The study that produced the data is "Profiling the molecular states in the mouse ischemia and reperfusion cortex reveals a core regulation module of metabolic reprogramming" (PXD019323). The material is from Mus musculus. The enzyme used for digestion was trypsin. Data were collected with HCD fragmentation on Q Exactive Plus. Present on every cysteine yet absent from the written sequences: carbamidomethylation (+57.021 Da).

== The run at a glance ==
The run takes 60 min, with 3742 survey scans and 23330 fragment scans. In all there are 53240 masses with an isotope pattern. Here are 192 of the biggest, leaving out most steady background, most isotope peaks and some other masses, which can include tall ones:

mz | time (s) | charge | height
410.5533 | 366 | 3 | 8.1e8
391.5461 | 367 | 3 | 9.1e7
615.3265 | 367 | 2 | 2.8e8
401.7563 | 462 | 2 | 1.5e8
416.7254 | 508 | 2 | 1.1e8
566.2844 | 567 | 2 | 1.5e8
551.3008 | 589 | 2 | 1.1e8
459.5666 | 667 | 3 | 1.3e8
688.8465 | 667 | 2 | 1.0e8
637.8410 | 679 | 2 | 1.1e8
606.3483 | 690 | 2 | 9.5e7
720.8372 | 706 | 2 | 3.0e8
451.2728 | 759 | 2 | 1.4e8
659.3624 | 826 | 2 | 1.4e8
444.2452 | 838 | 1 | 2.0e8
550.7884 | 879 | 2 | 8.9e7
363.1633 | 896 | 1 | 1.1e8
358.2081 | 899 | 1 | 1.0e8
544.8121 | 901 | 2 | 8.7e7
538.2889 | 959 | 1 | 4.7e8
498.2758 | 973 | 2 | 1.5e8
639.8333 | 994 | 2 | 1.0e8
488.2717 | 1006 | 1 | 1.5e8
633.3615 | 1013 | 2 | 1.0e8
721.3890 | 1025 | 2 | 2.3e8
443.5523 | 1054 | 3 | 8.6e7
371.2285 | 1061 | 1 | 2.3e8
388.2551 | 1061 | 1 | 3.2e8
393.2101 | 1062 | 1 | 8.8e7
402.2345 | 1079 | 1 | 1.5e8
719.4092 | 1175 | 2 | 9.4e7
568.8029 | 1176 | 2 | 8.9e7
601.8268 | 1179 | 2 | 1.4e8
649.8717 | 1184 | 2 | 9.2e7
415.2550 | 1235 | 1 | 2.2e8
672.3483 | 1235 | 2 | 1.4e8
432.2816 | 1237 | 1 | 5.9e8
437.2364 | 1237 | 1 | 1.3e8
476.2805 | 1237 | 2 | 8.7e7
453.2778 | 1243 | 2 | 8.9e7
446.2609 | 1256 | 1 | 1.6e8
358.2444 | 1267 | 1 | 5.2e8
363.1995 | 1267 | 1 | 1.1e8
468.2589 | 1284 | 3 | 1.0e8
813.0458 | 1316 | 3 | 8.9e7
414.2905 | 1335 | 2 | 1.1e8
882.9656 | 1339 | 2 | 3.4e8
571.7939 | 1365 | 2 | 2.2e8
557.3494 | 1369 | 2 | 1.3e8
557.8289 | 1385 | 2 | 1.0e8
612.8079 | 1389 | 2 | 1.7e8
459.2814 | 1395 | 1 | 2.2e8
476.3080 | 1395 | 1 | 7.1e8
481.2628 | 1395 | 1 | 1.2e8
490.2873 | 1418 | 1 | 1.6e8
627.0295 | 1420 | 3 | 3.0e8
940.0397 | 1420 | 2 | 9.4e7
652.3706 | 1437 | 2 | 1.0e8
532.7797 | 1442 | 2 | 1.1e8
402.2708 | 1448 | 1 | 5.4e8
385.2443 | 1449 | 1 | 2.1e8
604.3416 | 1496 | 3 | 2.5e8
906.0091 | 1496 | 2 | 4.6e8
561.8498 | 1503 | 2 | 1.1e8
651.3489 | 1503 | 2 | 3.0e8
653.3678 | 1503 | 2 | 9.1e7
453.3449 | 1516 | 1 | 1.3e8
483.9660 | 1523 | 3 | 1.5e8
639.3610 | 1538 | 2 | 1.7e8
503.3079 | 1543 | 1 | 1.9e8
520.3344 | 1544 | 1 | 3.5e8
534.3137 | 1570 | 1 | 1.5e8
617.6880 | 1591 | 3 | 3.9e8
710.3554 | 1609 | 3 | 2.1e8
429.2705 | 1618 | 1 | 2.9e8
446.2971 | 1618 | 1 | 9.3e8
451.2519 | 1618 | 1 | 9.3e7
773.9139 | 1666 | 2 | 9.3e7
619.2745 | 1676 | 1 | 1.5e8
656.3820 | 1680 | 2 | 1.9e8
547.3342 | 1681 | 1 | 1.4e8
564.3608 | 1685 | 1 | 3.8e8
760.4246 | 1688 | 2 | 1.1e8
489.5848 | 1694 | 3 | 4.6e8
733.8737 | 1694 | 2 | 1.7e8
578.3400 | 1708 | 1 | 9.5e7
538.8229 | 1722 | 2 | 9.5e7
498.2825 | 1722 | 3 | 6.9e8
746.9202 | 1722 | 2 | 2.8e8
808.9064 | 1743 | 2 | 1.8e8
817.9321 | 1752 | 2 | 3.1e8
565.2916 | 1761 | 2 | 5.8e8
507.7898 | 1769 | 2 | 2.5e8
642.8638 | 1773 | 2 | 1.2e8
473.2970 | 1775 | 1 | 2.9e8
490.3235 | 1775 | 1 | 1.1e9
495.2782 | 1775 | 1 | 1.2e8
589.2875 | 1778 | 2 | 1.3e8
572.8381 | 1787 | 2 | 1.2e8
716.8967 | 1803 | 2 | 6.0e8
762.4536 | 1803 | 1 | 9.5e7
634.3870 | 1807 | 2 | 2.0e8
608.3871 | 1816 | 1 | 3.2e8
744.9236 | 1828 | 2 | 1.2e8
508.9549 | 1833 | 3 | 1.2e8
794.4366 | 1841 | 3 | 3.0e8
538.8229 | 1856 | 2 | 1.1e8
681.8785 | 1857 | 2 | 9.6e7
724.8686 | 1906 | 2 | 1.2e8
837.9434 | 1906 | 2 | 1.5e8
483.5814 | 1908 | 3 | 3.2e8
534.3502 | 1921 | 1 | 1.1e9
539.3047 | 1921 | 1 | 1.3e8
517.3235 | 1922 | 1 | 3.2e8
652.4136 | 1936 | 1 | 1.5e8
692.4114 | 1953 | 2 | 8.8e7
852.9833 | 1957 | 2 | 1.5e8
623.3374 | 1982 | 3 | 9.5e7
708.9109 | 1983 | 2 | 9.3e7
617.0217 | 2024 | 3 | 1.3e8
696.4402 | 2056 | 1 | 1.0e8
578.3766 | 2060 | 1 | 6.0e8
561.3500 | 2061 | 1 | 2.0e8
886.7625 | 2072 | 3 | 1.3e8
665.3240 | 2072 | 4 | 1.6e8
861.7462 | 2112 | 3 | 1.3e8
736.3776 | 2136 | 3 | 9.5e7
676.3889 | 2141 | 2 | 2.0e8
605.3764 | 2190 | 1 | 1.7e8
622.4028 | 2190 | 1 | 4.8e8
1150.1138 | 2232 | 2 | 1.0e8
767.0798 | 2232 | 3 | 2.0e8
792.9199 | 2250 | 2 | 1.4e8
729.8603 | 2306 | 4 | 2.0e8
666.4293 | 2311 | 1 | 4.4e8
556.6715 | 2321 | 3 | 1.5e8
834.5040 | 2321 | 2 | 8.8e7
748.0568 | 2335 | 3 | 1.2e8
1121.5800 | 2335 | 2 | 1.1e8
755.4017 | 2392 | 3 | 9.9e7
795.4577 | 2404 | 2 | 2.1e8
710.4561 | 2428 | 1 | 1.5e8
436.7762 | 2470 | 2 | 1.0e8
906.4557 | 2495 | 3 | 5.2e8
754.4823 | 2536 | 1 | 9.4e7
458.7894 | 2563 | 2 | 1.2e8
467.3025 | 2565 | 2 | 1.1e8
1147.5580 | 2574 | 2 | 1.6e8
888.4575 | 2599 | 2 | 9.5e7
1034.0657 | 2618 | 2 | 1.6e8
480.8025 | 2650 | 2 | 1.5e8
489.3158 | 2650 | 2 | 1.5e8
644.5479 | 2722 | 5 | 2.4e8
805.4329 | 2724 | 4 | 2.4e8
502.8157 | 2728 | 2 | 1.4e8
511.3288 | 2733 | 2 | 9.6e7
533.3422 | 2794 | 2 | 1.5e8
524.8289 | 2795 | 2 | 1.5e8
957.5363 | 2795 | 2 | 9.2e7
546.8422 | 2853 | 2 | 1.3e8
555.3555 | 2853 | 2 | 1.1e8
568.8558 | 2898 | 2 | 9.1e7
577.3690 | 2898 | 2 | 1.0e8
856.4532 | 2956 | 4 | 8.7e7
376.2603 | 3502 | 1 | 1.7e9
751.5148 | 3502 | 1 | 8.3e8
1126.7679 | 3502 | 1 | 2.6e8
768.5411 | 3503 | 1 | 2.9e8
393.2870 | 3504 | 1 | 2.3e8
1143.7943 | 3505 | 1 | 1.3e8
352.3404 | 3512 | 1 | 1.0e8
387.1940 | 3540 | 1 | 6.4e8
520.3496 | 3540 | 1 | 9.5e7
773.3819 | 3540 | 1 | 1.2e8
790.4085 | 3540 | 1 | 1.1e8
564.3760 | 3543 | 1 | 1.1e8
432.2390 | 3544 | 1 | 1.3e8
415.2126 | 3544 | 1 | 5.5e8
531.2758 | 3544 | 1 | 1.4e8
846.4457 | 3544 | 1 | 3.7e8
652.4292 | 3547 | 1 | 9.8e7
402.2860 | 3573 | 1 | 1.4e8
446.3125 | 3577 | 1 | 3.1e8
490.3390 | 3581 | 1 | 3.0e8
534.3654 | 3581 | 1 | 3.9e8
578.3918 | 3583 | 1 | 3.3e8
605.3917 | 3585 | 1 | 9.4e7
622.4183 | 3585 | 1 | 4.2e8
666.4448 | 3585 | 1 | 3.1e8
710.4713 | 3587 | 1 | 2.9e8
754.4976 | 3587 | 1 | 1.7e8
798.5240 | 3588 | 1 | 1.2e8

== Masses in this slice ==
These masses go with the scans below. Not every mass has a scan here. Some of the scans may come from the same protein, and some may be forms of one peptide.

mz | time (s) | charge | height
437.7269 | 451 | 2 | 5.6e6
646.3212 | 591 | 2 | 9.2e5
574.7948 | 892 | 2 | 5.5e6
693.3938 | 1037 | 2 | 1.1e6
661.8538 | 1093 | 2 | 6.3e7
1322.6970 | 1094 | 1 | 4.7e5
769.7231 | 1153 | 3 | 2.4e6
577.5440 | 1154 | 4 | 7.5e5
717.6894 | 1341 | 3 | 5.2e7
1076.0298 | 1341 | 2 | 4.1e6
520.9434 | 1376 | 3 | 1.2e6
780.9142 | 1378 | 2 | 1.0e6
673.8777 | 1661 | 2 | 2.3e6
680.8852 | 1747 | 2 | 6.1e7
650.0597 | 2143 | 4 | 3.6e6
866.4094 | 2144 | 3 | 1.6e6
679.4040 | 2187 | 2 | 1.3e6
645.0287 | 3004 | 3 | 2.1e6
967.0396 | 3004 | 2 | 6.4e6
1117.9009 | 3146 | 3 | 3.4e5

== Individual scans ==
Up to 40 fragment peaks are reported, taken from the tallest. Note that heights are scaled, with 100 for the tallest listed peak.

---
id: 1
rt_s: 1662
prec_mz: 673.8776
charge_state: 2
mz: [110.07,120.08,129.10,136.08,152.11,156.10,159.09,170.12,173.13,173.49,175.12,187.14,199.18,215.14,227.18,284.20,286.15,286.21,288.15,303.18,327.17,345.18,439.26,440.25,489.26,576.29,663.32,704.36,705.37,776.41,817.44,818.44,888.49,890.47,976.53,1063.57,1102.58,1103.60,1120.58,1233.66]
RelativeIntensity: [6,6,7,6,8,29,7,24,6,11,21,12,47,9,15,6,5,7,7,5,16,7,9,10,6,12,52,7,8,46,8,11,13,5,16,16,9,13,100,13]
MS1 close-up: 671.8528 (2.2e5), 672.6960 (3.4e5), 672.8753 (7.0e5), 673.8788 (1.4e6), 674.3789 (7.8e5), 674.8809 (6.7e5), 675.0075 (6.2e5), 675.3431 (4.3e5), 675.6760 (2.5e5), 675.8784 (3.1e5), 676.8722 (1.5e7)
Rank 1: ILGSK[Lactyl]LSSWQR
Probability correct: 90%
From: Neurochondrin (Ncdn, Q9Z0E0)
Fragment ions: 159.09 = imm. W, 175.12 = y1, 199.18 = a2, 227.18 = b2, 284.20 = b3, 286.15 = y2-NH3, 288.15 = int. SK[Lactyl], 303.18 = y2, 327.17 = int. GSK[Lactyl]-H2O, 345.18 = int. GSK[Lactyl], 489.26 = y3, 576.29 = y4, 663.32 = y5, 776.41 = y6, 976.53 = y7, 1063.57 = y8, 1102.58 = y9-H2O, 1120.58 = y9, 1233.66 = y10

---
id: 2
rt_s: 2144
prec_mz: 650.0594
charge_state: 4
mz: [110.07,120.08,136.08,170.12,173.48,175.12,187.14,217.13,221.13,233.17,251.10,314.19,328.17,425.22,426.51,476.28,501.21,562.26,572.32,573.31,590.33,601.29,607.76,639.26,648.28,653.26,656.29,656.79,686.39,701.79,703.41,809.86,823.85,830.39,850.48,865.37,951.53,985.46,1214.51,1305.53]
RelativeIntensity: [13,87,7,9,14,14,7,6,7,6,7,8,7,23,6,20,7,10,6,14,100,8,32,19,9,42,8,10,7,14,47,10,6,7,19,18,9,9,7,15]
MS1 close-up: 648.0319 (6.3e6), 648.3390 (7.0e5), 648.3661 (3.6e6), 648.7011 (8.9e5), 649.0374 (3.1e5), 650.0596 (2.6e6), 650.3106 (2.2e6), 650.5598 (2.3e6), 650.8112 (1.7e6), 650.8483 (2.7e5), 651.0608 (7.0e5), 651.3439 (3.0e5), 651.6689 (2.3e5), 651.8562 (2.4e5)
Rank 1: FSEHFSIHCCPPFTFLNSK[hydroxyisobutyryl]R
Probability correct: 90%
From: Myelin-associated oligodendrocyte basic protein (Mobp, Q9D2P8)
Fragment ions: 110.07 = imm. H, 120.08 = imm. F, 175.12 = y1, 476.28 = y3, 501.21 = b4, 572.32 = y4-H2O, 573.31 = y4-NH3, 590.33 = y4, 648.28 = b5, 653.26 = b10^2+, 686.39 = y5-NH3, 701.79 = b11^2+, 703.41 = y5, 823.85 = b13^2+, 830.39 = b7-H2O, 850.48 = y6, 865.37 = b14-H2O^2+, 951.53 = y7, 985.46 = b8, 1305.53 = b10

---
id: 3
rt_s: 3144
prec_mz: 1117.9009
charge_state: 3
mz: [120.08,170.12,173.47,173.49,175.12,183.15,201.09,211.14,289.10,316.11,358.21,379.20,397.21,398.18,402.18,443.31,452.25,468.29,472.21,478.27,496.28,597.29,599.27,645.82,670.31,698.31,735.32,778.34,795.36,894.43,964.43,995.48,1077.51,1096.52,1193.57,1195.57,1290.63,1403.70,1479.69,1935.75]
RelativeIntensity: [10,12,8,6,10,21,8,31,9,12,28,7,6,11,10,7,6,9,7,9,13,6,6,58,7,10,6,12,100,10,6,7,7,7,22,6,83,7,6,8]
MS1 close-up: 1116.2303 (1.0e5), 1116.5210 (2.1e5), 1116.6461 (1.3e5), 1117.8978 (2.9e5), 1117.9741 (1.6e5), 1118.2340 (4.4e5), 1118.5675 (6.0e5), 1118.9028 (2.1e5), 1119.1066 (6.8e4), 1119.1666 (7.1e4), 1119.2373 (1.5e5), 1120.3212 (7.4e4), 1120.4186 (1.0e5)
Rank 1: AEDASK[hydroxyisobutyryl]FELCQLLPLFLPPTTVPPECHR
Probability correct: 85%
Also possible: another sequence or form, probability 15%
From: Neurochondrin (Ncdn, Q9Z0E0)
Fragment ions: 120.08 = imm. F, 175.12 = y1, 183.15 = int. LP-CO, 201.09 = b2, 211.14 = int. LP, 289.10 = int. CQ, 316.11 = b3, 358.21 = int. PLF, 397.21 = int. PPTT, 398.18 = y6^2+, 402.18 = int. LCQ, 472.21 = y3, 496.28 = int. PPTTV, 597.29 = y10^2+, 645.82 = y11^2+, 670.31 = b6-H2O, 698.31 = y5, 778.34 = y6-NH3, 795.36 = y6, 894.43 = y7, 964.43 = b8, 995.48 = y8, 1077.51 = b9, 1096.52 = y9, 1193.57 = y10, 1290.63 = y11, 1403.70 = y12

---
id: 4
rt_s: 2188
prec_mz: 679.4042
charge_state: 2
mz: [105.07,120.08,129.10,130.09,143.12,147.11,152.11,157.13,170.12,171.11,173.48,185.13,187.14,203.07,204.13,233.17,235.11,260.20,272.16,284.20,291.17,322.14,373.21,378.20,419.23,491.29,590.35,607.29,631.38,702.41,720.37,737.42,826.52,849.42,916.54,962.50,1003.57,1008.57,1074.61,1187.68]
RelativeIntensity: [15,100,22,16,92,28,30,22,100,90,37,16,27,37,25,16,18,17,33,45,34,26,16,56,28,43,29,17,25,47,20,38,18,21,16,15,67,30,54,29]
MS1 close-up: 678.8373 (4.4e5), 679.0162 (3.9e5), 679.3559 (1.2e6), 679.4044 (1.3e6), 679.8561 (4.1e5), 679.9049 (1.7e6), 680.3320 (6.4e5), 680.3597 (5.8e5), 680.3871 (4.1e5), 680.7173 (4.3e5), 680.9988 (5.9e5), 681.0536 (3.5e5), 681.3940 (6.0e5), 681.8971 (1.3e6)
Rank 1: AVLASK[hydroxyisobutyryl]AEELLK
Probability correct: 90%
From: Disks large-associated protein 2 (Dlgap2, Q8BJ42)
Fragment ions: 129.10 = y1-H2O, 130.09 = y1-NH3, 143.12 = a2, 147.11 = y1, 171.11 = b2, 260.20 = y2, 272.16 = int. LAS, 284.20 = b3, 373.21 = int. ASK[hydroxyisobutyryl], 702.41 = y6, 916.54 = y7, 1003.57 = y8, 1074.61 = y9, 1187.68 = y10

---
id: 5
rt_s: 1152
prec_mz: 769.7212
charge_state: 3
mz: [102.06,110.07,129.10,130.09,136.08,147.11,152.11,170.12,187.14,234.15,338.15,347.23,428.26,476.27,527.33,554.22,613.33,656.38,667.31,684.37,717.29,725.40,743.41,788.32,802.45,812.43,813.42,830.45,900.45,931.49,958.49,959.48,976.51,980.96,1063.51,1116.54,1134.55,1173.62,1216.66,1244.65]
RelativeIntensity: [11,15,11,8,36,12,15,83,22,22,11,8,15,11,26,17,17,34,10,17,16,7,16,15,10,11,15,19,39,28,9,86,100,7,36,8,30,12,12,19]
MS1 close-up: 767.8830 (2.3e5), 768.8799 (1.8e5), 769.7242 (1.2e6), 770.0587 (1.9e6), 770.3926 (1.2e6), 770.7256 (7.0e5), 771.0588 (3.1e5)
Rank 1: RATVVESSEK[hydroxyisobutyryl]AYSEAHEISK
Probability correct: 90%
From: 14-3-3 protein gamma (Ywhag, P61982)
Fragment ions: 102.06 = imm. E, 110.07 = imm. H, 129.10 = y1-H2O, 130.09 = y1-NH3, 136.08 = imm. Y, 147.11 = y1, 234.15 = y2, 338.15 = int. EAH, 347.23 = y3, 428.26 = b4, 476.27 = y4, 527.33 = b5, 613.33 = y5, 656.38 = b6, 684.37 = y6, 725.40 = b7-H2O, 743.41 = b7, 812.43 = b8-H2O, 813.42 = y7, 830.45 = b8, 900.45 = y8, 931.49 = a9, 959.48 = b9, 980.96 = b17^2+, 1063.51 = y9, 1116.54 = y10-H2O, 1134.55 = y10, 1173.62 = b10, 1216.66 = a11, 1244.65 = b11

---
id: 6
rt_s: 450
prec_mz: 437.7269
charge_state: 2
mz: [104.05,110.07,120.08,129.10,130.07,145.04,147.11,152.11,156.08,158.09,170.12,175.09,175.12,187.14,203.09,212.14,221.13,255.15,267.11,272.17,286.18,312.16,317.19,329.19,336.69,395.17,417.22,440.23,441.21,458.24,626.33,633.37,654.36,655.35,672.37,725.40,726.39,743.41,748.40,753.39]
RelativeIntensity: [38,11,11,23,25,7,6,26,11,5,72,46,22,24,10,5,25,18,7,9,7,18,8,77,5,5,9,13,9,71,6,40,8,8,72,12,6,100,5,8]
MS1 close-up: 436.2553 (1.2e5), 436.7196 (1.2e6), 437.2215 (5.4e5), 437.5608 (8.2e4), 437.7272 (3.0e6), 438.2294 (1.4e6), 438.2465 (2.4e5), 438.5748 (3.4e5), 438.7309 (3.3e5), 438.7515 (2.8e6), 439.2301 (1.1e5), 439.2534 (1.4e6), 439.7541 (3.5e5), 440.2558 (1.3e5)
Rank 1: MAK[hydroxyisobutyryl]EGPR
Probability correct: 90%
From: Myelin-associated oligodendrocyte basic protein (Mobp, Q9D2P8)
Fragment ions: 104.05 = imm. M, 158.09 = y1-NH3, 175.09 = a2, 175.12 = y1, 203.09 = b2, 255.15 = y2-NH3, 272.17 = y2, 286.18 = int. AK[hydroxyisobutyryl], 312.16 = y3-NH3, 329.19 = y3, 336.69 = y5^2+, 417.22 = b3, 440.23 = y4-H2O, 441.21 = y4-NH3, 458.24 = y4, 654.36 = y5-H2O, 672.37 = y5, 725.40 = y6-H2O, 743.41 = y6

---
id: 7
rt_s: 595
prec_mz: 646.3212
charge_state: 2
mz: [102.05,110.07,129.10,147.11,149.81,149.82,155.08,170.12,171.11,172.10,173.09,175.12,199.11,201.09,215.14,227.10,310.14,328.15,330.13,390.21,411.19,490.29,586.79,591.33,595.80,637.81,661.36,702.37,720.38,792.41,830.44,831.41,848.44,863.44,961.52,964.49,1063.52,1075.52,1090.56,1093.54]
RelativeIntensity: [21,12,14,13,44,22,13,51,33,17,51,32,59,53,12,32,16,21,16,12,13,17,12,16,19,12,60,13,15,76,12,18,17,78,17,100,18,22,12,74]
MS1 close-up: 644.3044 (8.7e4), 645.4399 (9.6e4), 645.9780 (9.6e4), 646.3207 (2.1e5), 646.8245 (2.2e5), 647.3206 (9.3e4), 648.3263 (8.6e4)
Rank 1: TPETAMGK[hydroxyisobutyryl]SQR
Probability correct: 90%
From: Neutral amino acid transporter A (Slc1a4, O35874)
Fragment ions: 102.05 = imm. E, 155.08 = int. TA-H2O, 171.11 = a2, 173.09 = int. TA, 175.12 = y1, 199.11 = b2, 227.10 = int. PE, 310.14 = b3-H2O, 328.15 = b3, 390.21 = y3, 411.19 = b4-H2O, 586.79 = y10-H2O^2+, 595.80 = y10^2+, 637.81 = parent-NH3^2+, 661.36 = y5, 792.41 = y6, 863.44 = y7, 964.49 = y8, 1075.52 = y9-H2O, 1093.54 = y9

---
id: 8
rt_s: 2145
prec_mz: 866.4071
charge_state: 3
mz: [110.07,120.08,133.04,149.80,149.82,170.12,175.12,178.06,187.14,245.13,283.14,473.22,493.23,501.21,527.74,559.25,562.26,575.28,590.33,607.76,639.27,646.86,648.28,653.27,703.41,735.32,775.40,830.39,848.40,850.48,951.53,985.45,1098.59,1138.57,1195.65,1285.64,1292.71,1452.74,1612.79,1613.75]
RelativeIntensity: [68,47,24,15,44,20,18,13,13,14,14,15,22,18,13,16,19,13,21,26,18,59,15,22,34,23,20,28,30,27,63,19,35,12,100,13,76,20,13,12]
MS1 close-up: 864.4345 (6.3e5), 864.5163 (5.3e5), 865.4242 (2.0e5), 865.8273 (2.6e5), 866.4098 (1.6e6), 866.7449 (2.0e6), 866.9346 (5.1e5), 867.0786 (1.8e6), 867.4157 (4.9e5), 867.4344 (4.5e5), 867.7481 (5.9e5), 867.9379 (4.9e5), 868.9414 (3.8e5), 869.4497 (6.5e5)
The same neutral mass as scan 2, in a different charge state and at about the same time. Shared peaks include that scan's b5, b8, b10^2+, y1, y4, y5, y6 and y7.
Rank 1: FSEHFSIHCCPPFTFLNSK[hydroxyisobutyryl]R
Probability correct: 90%
From: Myelin-associated oligodendrocyte basic protein (Mobp, Q9D2P8)
Fragment ions: 110.07 = imm. H, 120.08 = imm. F, 133.04 = imm. C(cam), 175.12 = y1, 245.13 = int. PF, 473.22 = a4, 493.23 = b8^2+, 501.21 = b4, 590.33 = y4, 646.86 = y10^2+, 648.28 = b5, 653.27 = b10^2+, 703.41 = y5, 735.32 = b6, 830.39 = b7-H2O, 848.40 = b7, 850.48 = y6, 951.53 = y7, 985.45 = b8, 1098.59 = y8, 1195.65 = y9, 1292.71 = y10, 1452.74 = y11, 1612.79 = y12

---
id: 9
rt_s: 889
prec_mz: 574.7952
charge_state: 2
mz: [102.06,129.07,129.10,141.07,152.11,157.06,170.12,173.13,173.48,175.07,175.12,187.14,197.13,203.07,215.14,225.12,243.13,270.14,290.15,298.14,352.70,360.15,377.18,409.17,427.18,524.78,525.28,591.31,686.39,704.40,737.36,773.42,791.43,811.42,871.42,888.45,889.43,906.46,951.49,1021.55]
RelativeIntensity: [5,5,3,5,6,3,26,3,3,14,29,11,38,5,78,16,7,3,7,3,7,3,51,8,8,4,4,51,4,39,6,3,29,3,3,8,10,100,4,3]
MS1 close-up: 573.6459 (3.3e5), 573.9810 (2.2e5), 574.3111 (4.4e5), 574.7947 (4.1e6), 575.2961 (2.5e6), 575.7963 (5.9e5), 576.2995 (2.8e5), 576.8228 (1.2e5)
Rank 1: ELDSLK[hydroxyisobutyryl]SDR
Probability correct: 90%
From: D-beta-hydroxybutyrate dehydrogenase, mitochondrial (Bdh1, Q80XN0)
Fragment ions: 102.06 = a1, 175.07 = int. DS-CO, 175.12 = y1, 203.07 = int. DS, 215.14 = a2, 225.12 = b2-H2O, 243.13 = b2, 290.15 = y2, 352.70 = y5^2+, 360.15 = y3-NH3, 377.18 = y3, 427.18 = b4-H2O, 591.31 = y4, 704.40 = y5, 773.42 = y6-H2O, 791.43 = y6, 888.45 = y7-H2O, 889.43 = y7-NH3, 906.46 = y7

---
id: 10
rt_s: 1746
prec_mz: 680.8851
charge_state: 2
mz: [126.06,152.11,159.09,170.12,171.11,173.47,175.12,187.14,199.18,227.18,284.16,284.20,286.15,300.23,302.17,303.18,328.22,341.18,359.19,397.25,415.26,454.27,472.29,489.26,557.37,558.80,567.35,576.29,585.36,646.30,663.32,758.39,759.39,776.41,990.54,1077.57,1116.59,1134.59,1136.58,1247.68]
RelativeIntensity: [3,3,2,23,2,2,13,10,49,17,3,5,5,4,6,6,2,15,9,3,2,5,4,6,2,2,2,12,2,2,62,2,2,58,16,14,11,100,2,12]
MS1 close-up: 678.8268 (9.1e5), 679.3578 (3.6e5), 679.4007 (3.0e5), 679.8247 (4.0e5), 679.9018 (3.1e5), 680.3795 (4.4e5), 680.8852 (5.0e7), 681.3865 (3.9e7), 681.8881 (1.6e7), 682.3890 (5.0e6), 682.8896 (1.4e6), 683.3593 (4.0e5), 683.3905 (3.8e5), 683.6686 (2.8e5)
Compared with scan 1, the neutral mass is about 14.01 Da heavier. Recurring here: scan 1's b2, b3, y1, y2, y3, y4, y5 and y6. Moved by the same mass: that scan's y7 to 990.54, y8 to 1077.57, y9 to 1134.59, y10 to 1247.68.
Rank 1: ILGSK[hydroxyisobutyryl]LSSWQR
Probability correct: 90%
From: Neurochondrin (Ncdn, Q9Z0E0)
Fragment ions: 159.09 = imm. W, 171.11 = int. LG, 175.12 = y1, 199.18 = a2, 227.18 = b2, 284.16 = int. SK[hydroxyisobutyryl]-H2O, 284.20 = b3, 286.15 = y2-NH3, 300.23 = int. K[hydroxyisobutyryl]L-CO, 302.17 = int. SK[hydroxyisobutyryl], 303.18 = y2, 328.22 = int. K[hydroxyisobutyryl]L, 341.18 = int. GSK[hydroxyisobutyryl]-H2O, 359.19 = int. GSK[hydroxyisobutyryl], 397.25 = int. SK[hydroxyisobutyryl]L-H2O, 415.26 = int. SK[hydroxyisobutyryl]L, 489.26 = y3, 557.37 = a5, 558.80 = y9-H2O^2+, 567.35 = b5-H2O, 576.29 = y4, 585.36 = b5, 646.30 = y5-NH3, 663.32 = y5, 758.39 = y6-H2O, 759.39 = y6-NH3, 776.41 = y6, 990.54 = y7, 1077.57 = y8, 1116.59 = y9-H2O, 1134.59 = y9, 1247.68 = y10

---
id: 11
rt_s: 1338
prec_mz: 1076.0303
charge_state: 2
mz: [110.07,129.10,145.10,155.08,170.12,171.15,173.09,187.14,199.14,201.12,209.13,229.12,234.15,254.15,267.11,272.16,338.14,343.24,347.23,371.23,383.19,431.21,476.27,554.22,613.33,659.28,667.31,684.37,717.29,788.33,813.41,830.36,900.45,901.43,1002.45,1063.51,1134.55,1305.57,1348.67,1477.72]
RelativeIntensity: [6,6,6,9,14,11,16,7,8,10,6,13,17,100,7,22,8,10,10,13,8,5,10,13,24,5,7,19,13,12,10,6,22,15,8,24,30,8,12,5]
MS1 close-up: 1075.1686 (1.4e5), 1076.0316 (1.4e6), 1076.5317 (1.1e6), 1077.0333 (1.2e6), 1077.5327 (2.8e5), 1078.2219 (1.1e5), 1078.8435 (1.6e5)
Against scan 5, this peptide measures about 156.10 Da lighter. Shared peaks include that scan's y3, y4, y5, y6, y7, y8, y9 and y10. Shifted by that mass: that scan's b4 to 272.16 (b3 here), b5 to 371.23 (b4 here).
Rank 1: ATVVESSEK[hydroxyisobutyryl]AYSEAHEISK
Probability correct: 90%
From: 14-3-3 protein gamma (Ywhag, P61982)
Fragment ions: 110.07 = imm. H, 129.10 = y1-H2O, 145.10 = a2, 155.08 = b2-H2O, 171.15 = int. VV-CO, 173.09 = b2, 199.14 = int. VV, 201.12 = int. TV, 229.12 = int. VE, 234.15 = y2, 254.15 = b3-H2O, 267.11 = int. HE, 272.16 = b3, 343.24 = a4, 347.23 = y3, 371.23 = b4, 431.21 = int. SEK[hydroxyisobutyryl], 476.27 = y4, 613.33 = y5, 684.37 = y6, 813.41 = y7, 900.45 = y8, 1063.51 = y9, 1134.55 = y10, 1348.67 = y11, 1477.72 = y12

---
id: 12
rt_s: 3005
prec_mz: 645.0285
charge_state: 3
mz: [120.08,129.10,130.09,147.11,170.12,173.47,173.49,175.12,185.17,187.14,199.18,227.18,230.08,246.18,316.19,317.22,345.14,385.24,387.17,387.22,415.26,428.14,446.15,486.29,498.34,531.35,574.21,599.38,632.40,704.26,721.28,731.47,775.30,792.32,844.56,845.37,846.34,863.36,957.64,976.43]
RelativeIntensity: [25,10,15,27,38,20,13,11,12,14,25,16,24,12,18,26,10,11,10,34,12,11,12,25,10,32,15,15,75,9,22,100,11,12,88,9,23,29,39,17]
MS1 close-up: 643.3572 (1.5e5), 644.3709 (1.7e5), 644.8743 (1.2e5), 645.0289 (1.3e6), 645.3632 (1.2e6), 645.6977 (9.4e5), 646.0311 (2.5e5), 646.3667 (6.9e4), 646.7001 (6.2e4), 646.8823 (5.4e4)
Rank 1: NDSEQFAALLLVTK[hydroxyisobutyryl]AVK
Probability correct: 90%
From: Neurochondrin (Ncdn, Q9Z0E0)
Fragment ions: 120.08 = imm. F, 129.10 = y1-H2O, 130.09 = y1-NH3, 147.11 = y1, 199.18 = int. LL-CO, 227.18 = int. LL, 230.08 = b2, 246.18 = y2, 316.19 = int. TK[hydroxyisobutyryl], 317.22 = y3, 345.14 = int. SEQ, 415.26 = int. VTK[hydroxyisobutyryl], 428.14 = b4-H2O, 446.15 = b4, 486.29 = int. VTK[hydroxyisobutyryl]A, 531.35 = y4, 574.21 = b5, 632.40 = y5, 704.26 = b6-NH3, 721.28 = b6, 731.47 = y6, 775.30 = b7-NH3, 792.32 = b7, 844.56 = y7, 846.34 = b8-NH3, 863.36 = b8, 957.64 = y8, 976.43 = b9

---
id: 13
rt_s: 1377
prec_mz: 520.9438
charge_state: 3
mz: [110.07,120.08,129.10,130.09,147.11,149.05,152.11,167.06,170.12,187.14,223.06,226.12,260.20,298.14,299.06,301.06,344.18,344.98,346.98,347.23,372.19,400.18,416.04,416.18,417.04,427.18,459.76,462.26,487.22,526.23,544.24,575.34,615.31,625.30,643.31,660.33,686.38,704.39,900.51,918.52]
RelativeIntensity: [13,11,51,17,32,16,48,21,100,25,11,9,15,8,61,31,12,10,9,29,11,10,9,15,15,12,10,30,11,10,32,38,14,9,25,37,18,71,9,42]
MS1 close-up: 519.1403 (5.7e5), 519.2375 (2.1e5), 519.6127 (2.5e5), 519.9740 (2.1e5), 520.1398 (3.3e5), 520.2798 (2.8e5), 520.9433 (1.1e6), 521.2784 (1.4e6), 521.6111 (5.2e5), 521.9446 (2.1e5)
Rank 1: DKGDAGVK[hydroxyisobutyryl]ELDSLK
Probability correct: 90%
From: D-beta-hydroxybutyrate dehydrogenase, mitochondrial (Bdh1, Q80XN0)
Fragment ions: 129.10 = y1-H2O, 130.09 = y1-NH3, 147.11 = y1, 226.12 = b2-H2O, 260.20 = y2, 344.18 = y6-NH3^2+, 347.23 = y3, 372.19 = int. KGDA, 416.18 = b4, 459.76 = y7^2+, 462.26 = y4, 487.22 = b5, 526.23 = b6-H2O, 544.24 = b6, 575.34 = y5, 615.31 = a7, 625.30 = b7-H2O, 643.31 = b7, 686.38 = y6-H2O, 704.39 = y6, 900.51 = y7-H2O, 918.52 = y7

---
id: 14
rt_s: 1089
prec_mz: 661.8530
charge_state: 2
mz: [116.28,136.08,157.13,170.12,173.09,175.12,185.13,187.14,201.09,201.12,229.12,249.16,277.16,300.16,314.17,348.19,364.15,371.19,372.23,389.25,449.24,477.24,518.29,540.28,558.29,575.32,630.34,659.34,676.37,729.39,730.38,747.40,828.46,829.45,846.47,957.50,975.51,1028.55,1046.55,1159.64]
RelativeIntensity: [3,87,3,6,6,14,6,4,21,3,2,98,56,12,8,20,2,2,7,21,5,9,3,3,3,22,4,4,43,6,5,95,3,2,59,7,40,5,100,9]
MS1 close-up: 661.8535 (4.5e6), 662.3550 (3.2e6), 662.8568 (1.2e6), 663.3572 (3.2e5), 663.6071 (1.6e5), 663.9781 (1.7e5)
Rank 1: YLAEVATGEK[hydroxyisobutyryl]R
Probability correct: 90%
From: 14-3-3 protein gamma (Ywhag, P61982)
Fragment ions: 136.08 = imm. Y, 157.13 = int. LA-CO, 173.09 = int. AT, 175.12 = y1, 185.13 = int. LA, 201.09 = int. AE, 201.12 = int. EV-CO, 229.12 = int. EV, 249.16 = a2, 277.16 = b2, 300.16 = int. AEV, 314.17 = int. LAE, 348.19 = b3, 371.19 = int. AEVA, 372.23 = y2-NH3, 389.25 = y2, 449.24 = a4, 477.24 = b4, 518.29 = y3, 558.29 = b5-H2O, 575.32 = y4, 659.34 = y5-NH3, 676.37 = y5, 729.39 = y6-H2O, 730.38 = b7-H2O, 747.40 = y6, 828.46 = y7-H2O, 829.45 = y7-NH3, 846.47 = y7, 957.50 = y8-H2O, 975.51 = y8, 1028.55 = y9-H2O, 1046.55 = y9, 1159.64 = y10

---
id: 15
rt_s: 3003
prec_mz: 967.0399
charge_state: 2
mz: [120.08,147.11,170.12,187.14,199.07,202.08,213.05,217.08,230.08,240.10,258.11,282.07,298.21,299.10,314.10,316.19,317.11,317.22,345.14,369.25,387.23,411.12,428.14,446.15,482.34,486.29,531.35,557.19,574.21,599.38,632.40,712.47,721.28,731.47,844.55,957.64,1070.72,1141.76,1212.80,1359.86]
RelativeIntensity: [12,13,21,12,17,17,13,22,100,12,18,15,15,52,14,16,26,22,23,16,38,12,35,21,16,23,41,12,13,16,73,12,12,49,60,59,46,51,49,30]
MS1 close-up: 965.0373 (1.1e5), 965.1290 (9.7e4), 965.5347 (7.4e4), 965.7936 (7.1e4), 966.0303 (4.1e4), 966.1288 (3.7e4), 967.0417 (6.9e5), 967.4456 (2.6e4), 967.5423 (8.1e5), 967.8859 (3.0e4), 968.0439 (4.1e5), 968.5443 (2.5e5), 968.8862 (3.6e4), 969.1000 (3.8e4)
The same neutral mass as scan 12, in a different charge state and at about the same time. The peaks in common include scan 12's b6, y1, y3, y4, y5, y6, y7 and y8.
Rank 1: NDSEQFAALLLVTK[hydroxyisobutyryl]AVK
Probability correct: 90%
From: Neurochondrin (Ncdn, Q9Z0E0)
Fragment ions: 120.08 = imm. F, 147.11 = y1, 199.07 = int. SE-H2O, 202.08 = a2, 213.05 = b2-NH3, 217.08 = int. SE, 230.08 = b2, 240.10 = int. EQ-H2O, 258.11 = int. EQ, 298.21 = int. ALL, 299.10 = b3-H2O, 316.19 = int. TK[hydroxyisobutyryl], 317.11 = b3, 317.22 = y3, 345.14 = int. SEQ, 369.25 = int. AALL, 387.23 = int. TK[hydroxyisobutyryl]A, 428.14 = b4-H2O, 446.15 = b4, 486.29 = int. VTK[hydroxyisobutyryl]A, 531.35 = y4, 557.19 = b5-NH3, 574.21 = b5, 632.40 = y5, 721.28 = b6, 731.47 = y6, 844.55 = y7, 957.64 = y8, 1070.72 = y9, 1141.76 = y10, 1212.80 = y11, 1359.86 = y12

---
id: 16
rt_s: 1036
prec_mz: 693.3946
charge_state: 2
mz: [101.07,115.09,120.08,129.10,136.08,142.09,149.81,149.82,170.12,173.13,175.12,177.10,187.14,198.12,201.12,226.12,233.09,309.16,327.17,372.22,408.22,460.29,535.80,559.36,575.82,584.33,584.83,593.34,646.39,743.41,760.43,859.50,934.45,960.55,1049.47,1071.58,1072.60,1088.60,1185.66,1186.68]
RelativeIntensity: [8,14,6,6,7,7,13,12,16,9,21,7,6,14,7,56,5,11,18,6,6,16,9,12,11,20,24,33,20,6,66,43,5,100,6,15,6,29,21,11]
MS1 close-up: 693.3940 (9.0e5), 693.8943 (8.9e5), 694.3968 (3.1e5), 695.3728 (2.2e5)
Rank 1: LSPQTVNSVAK[hydroxyisobutyryl]R
Probability correct: 90%
From: Sorcin (Sri, Q6P069)
Fragment ions: 101.07 = imm. Q, 173.13 = a2, 175.12 = y1, 198.12 = int. PQ-CO, 201.12 = b2, 226.12 = int. PQ, 309.16 = int. PQT-H2O, 327.17 = int. PQT, 372.22 = y2-NH3, 408.22 = b4-H2O, 460.29 = y3, 535.80 = y9-H2O^2+, 559.36 = y4, 584.33 = y10-H2O^2+, 584.83 = y10-NH3^2+, 593.34 = y10^2+, 646.39 = y5, 743.41 = y6-NH3, 760.43 = y6, 859.50 = y7, 960.55 = y8, 1071.58 = y9-NH3, 1088.60 = y9, 1185.66 = y10

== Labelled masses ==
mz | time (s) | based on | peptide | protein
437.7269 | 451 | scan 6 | MAK[hydroxyisobutyryl]EGPR | Mobp
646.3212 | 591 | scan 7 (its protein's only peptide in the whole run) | TPETAMGK[hydroxyisobutyryl]SQR | Slc1a4 (rests on one peptide)
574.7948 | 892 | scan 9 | ELDSLK[hydroxyisobutyryl]SDR | Bdh1
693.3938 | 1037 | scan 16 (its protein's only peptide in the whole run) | LSPQTVNSVAK[hydroxyisobutyryl]R | Sri (rests on one peptide)
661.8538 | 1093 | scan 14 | YLAEVATGEK[hydroxyisobutyryl]R | Ywhag
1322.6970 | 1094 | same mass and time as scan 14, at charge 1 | YLAEVATGEK[hydroxyisobutyryl]R | Ywhag
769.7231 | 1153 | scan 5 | RATVVESSEK[hydroxyisobutyryl]AYSEAHEISK | Ywhag
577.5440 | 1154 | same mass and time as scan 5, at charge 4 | RATVVESSEK[hydroxyisobutyryl]AYSEAHEISK | Ywhag
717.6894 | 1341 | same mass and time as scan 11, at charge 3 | ATVVESSEK[hydroxyisobutyryl]AYSEAHEISK | Ywhag
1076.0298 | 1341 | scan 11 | ATVVESSEK[hydroxyisobutyryl]AYSEAHEISK | Ywhag
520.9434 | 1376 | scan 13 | DKGDAGVK[hydroxyisobutyryl]ELDSLK | Bdh1
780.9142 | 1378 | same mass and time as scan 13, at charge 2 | DKGDAGVK[hydroxyisobutyryl]ELDSLK | Bdh1
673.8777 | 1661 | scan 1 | ILGSK[Lactyl]LSSWQR | Ncdn
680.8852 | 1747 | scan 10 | ILGSK[hydroxyisobutyryl]LSSWQR | Ncdn
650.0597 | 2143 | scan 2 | FSEHFSIHCCPPFTFLNSK[hydroxyisobutyryl]R | Mobp
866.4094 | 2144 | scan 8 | FSEHFSIHCCPPFTFLNSK[hydroxyisobutyryl]R | Mobp
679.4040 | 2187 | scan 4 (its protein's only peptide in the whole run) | AVLASK[hydroxyisobutyryl]AEELLK | Dlgap2 (rests on one peptide)
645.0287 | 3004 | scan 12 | NDSEQFAALLLVTK[hydroxyisobutyryl]AVK | Ncdn
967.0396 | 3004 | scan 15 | NDSEQFAALLLVTK[hydroxyisobutyryl]AVK | Ncdn
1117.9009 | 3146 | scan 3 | AEDASK[hydroxyisobutyryl]FELCQLLPLFLPPTTVPPECHR | Ncdn

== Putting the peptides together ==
- Scans 1, 3, 10, 12 and 15: 3 peptides of Neurochondrin (Ncdn, Q9Z0E0). These scans cover residues 48-64, 232-259 and 268-278 of its 729 residues.
- Scans 2, 6 and 8: 2 peptides of Myelin-associated oligodendrocyte basic protein (Mobp, Q9D2P8). These scans cover residues 5-11 and 18-37 of its 170 residues.
- Scans 5, 11 and 14: 3 peptides of 14-3-3 protein gamma (Ywhag, P61982). These scans cover residues 133-162 of its 247 residues.
- Scans 9 and 13: 2 peptides of D-beta-hydroxybutyrate dehydrogenase, mitochondrial (Bdh1, Q80XN0). These scans cover residues 90-106 of its 343 residues.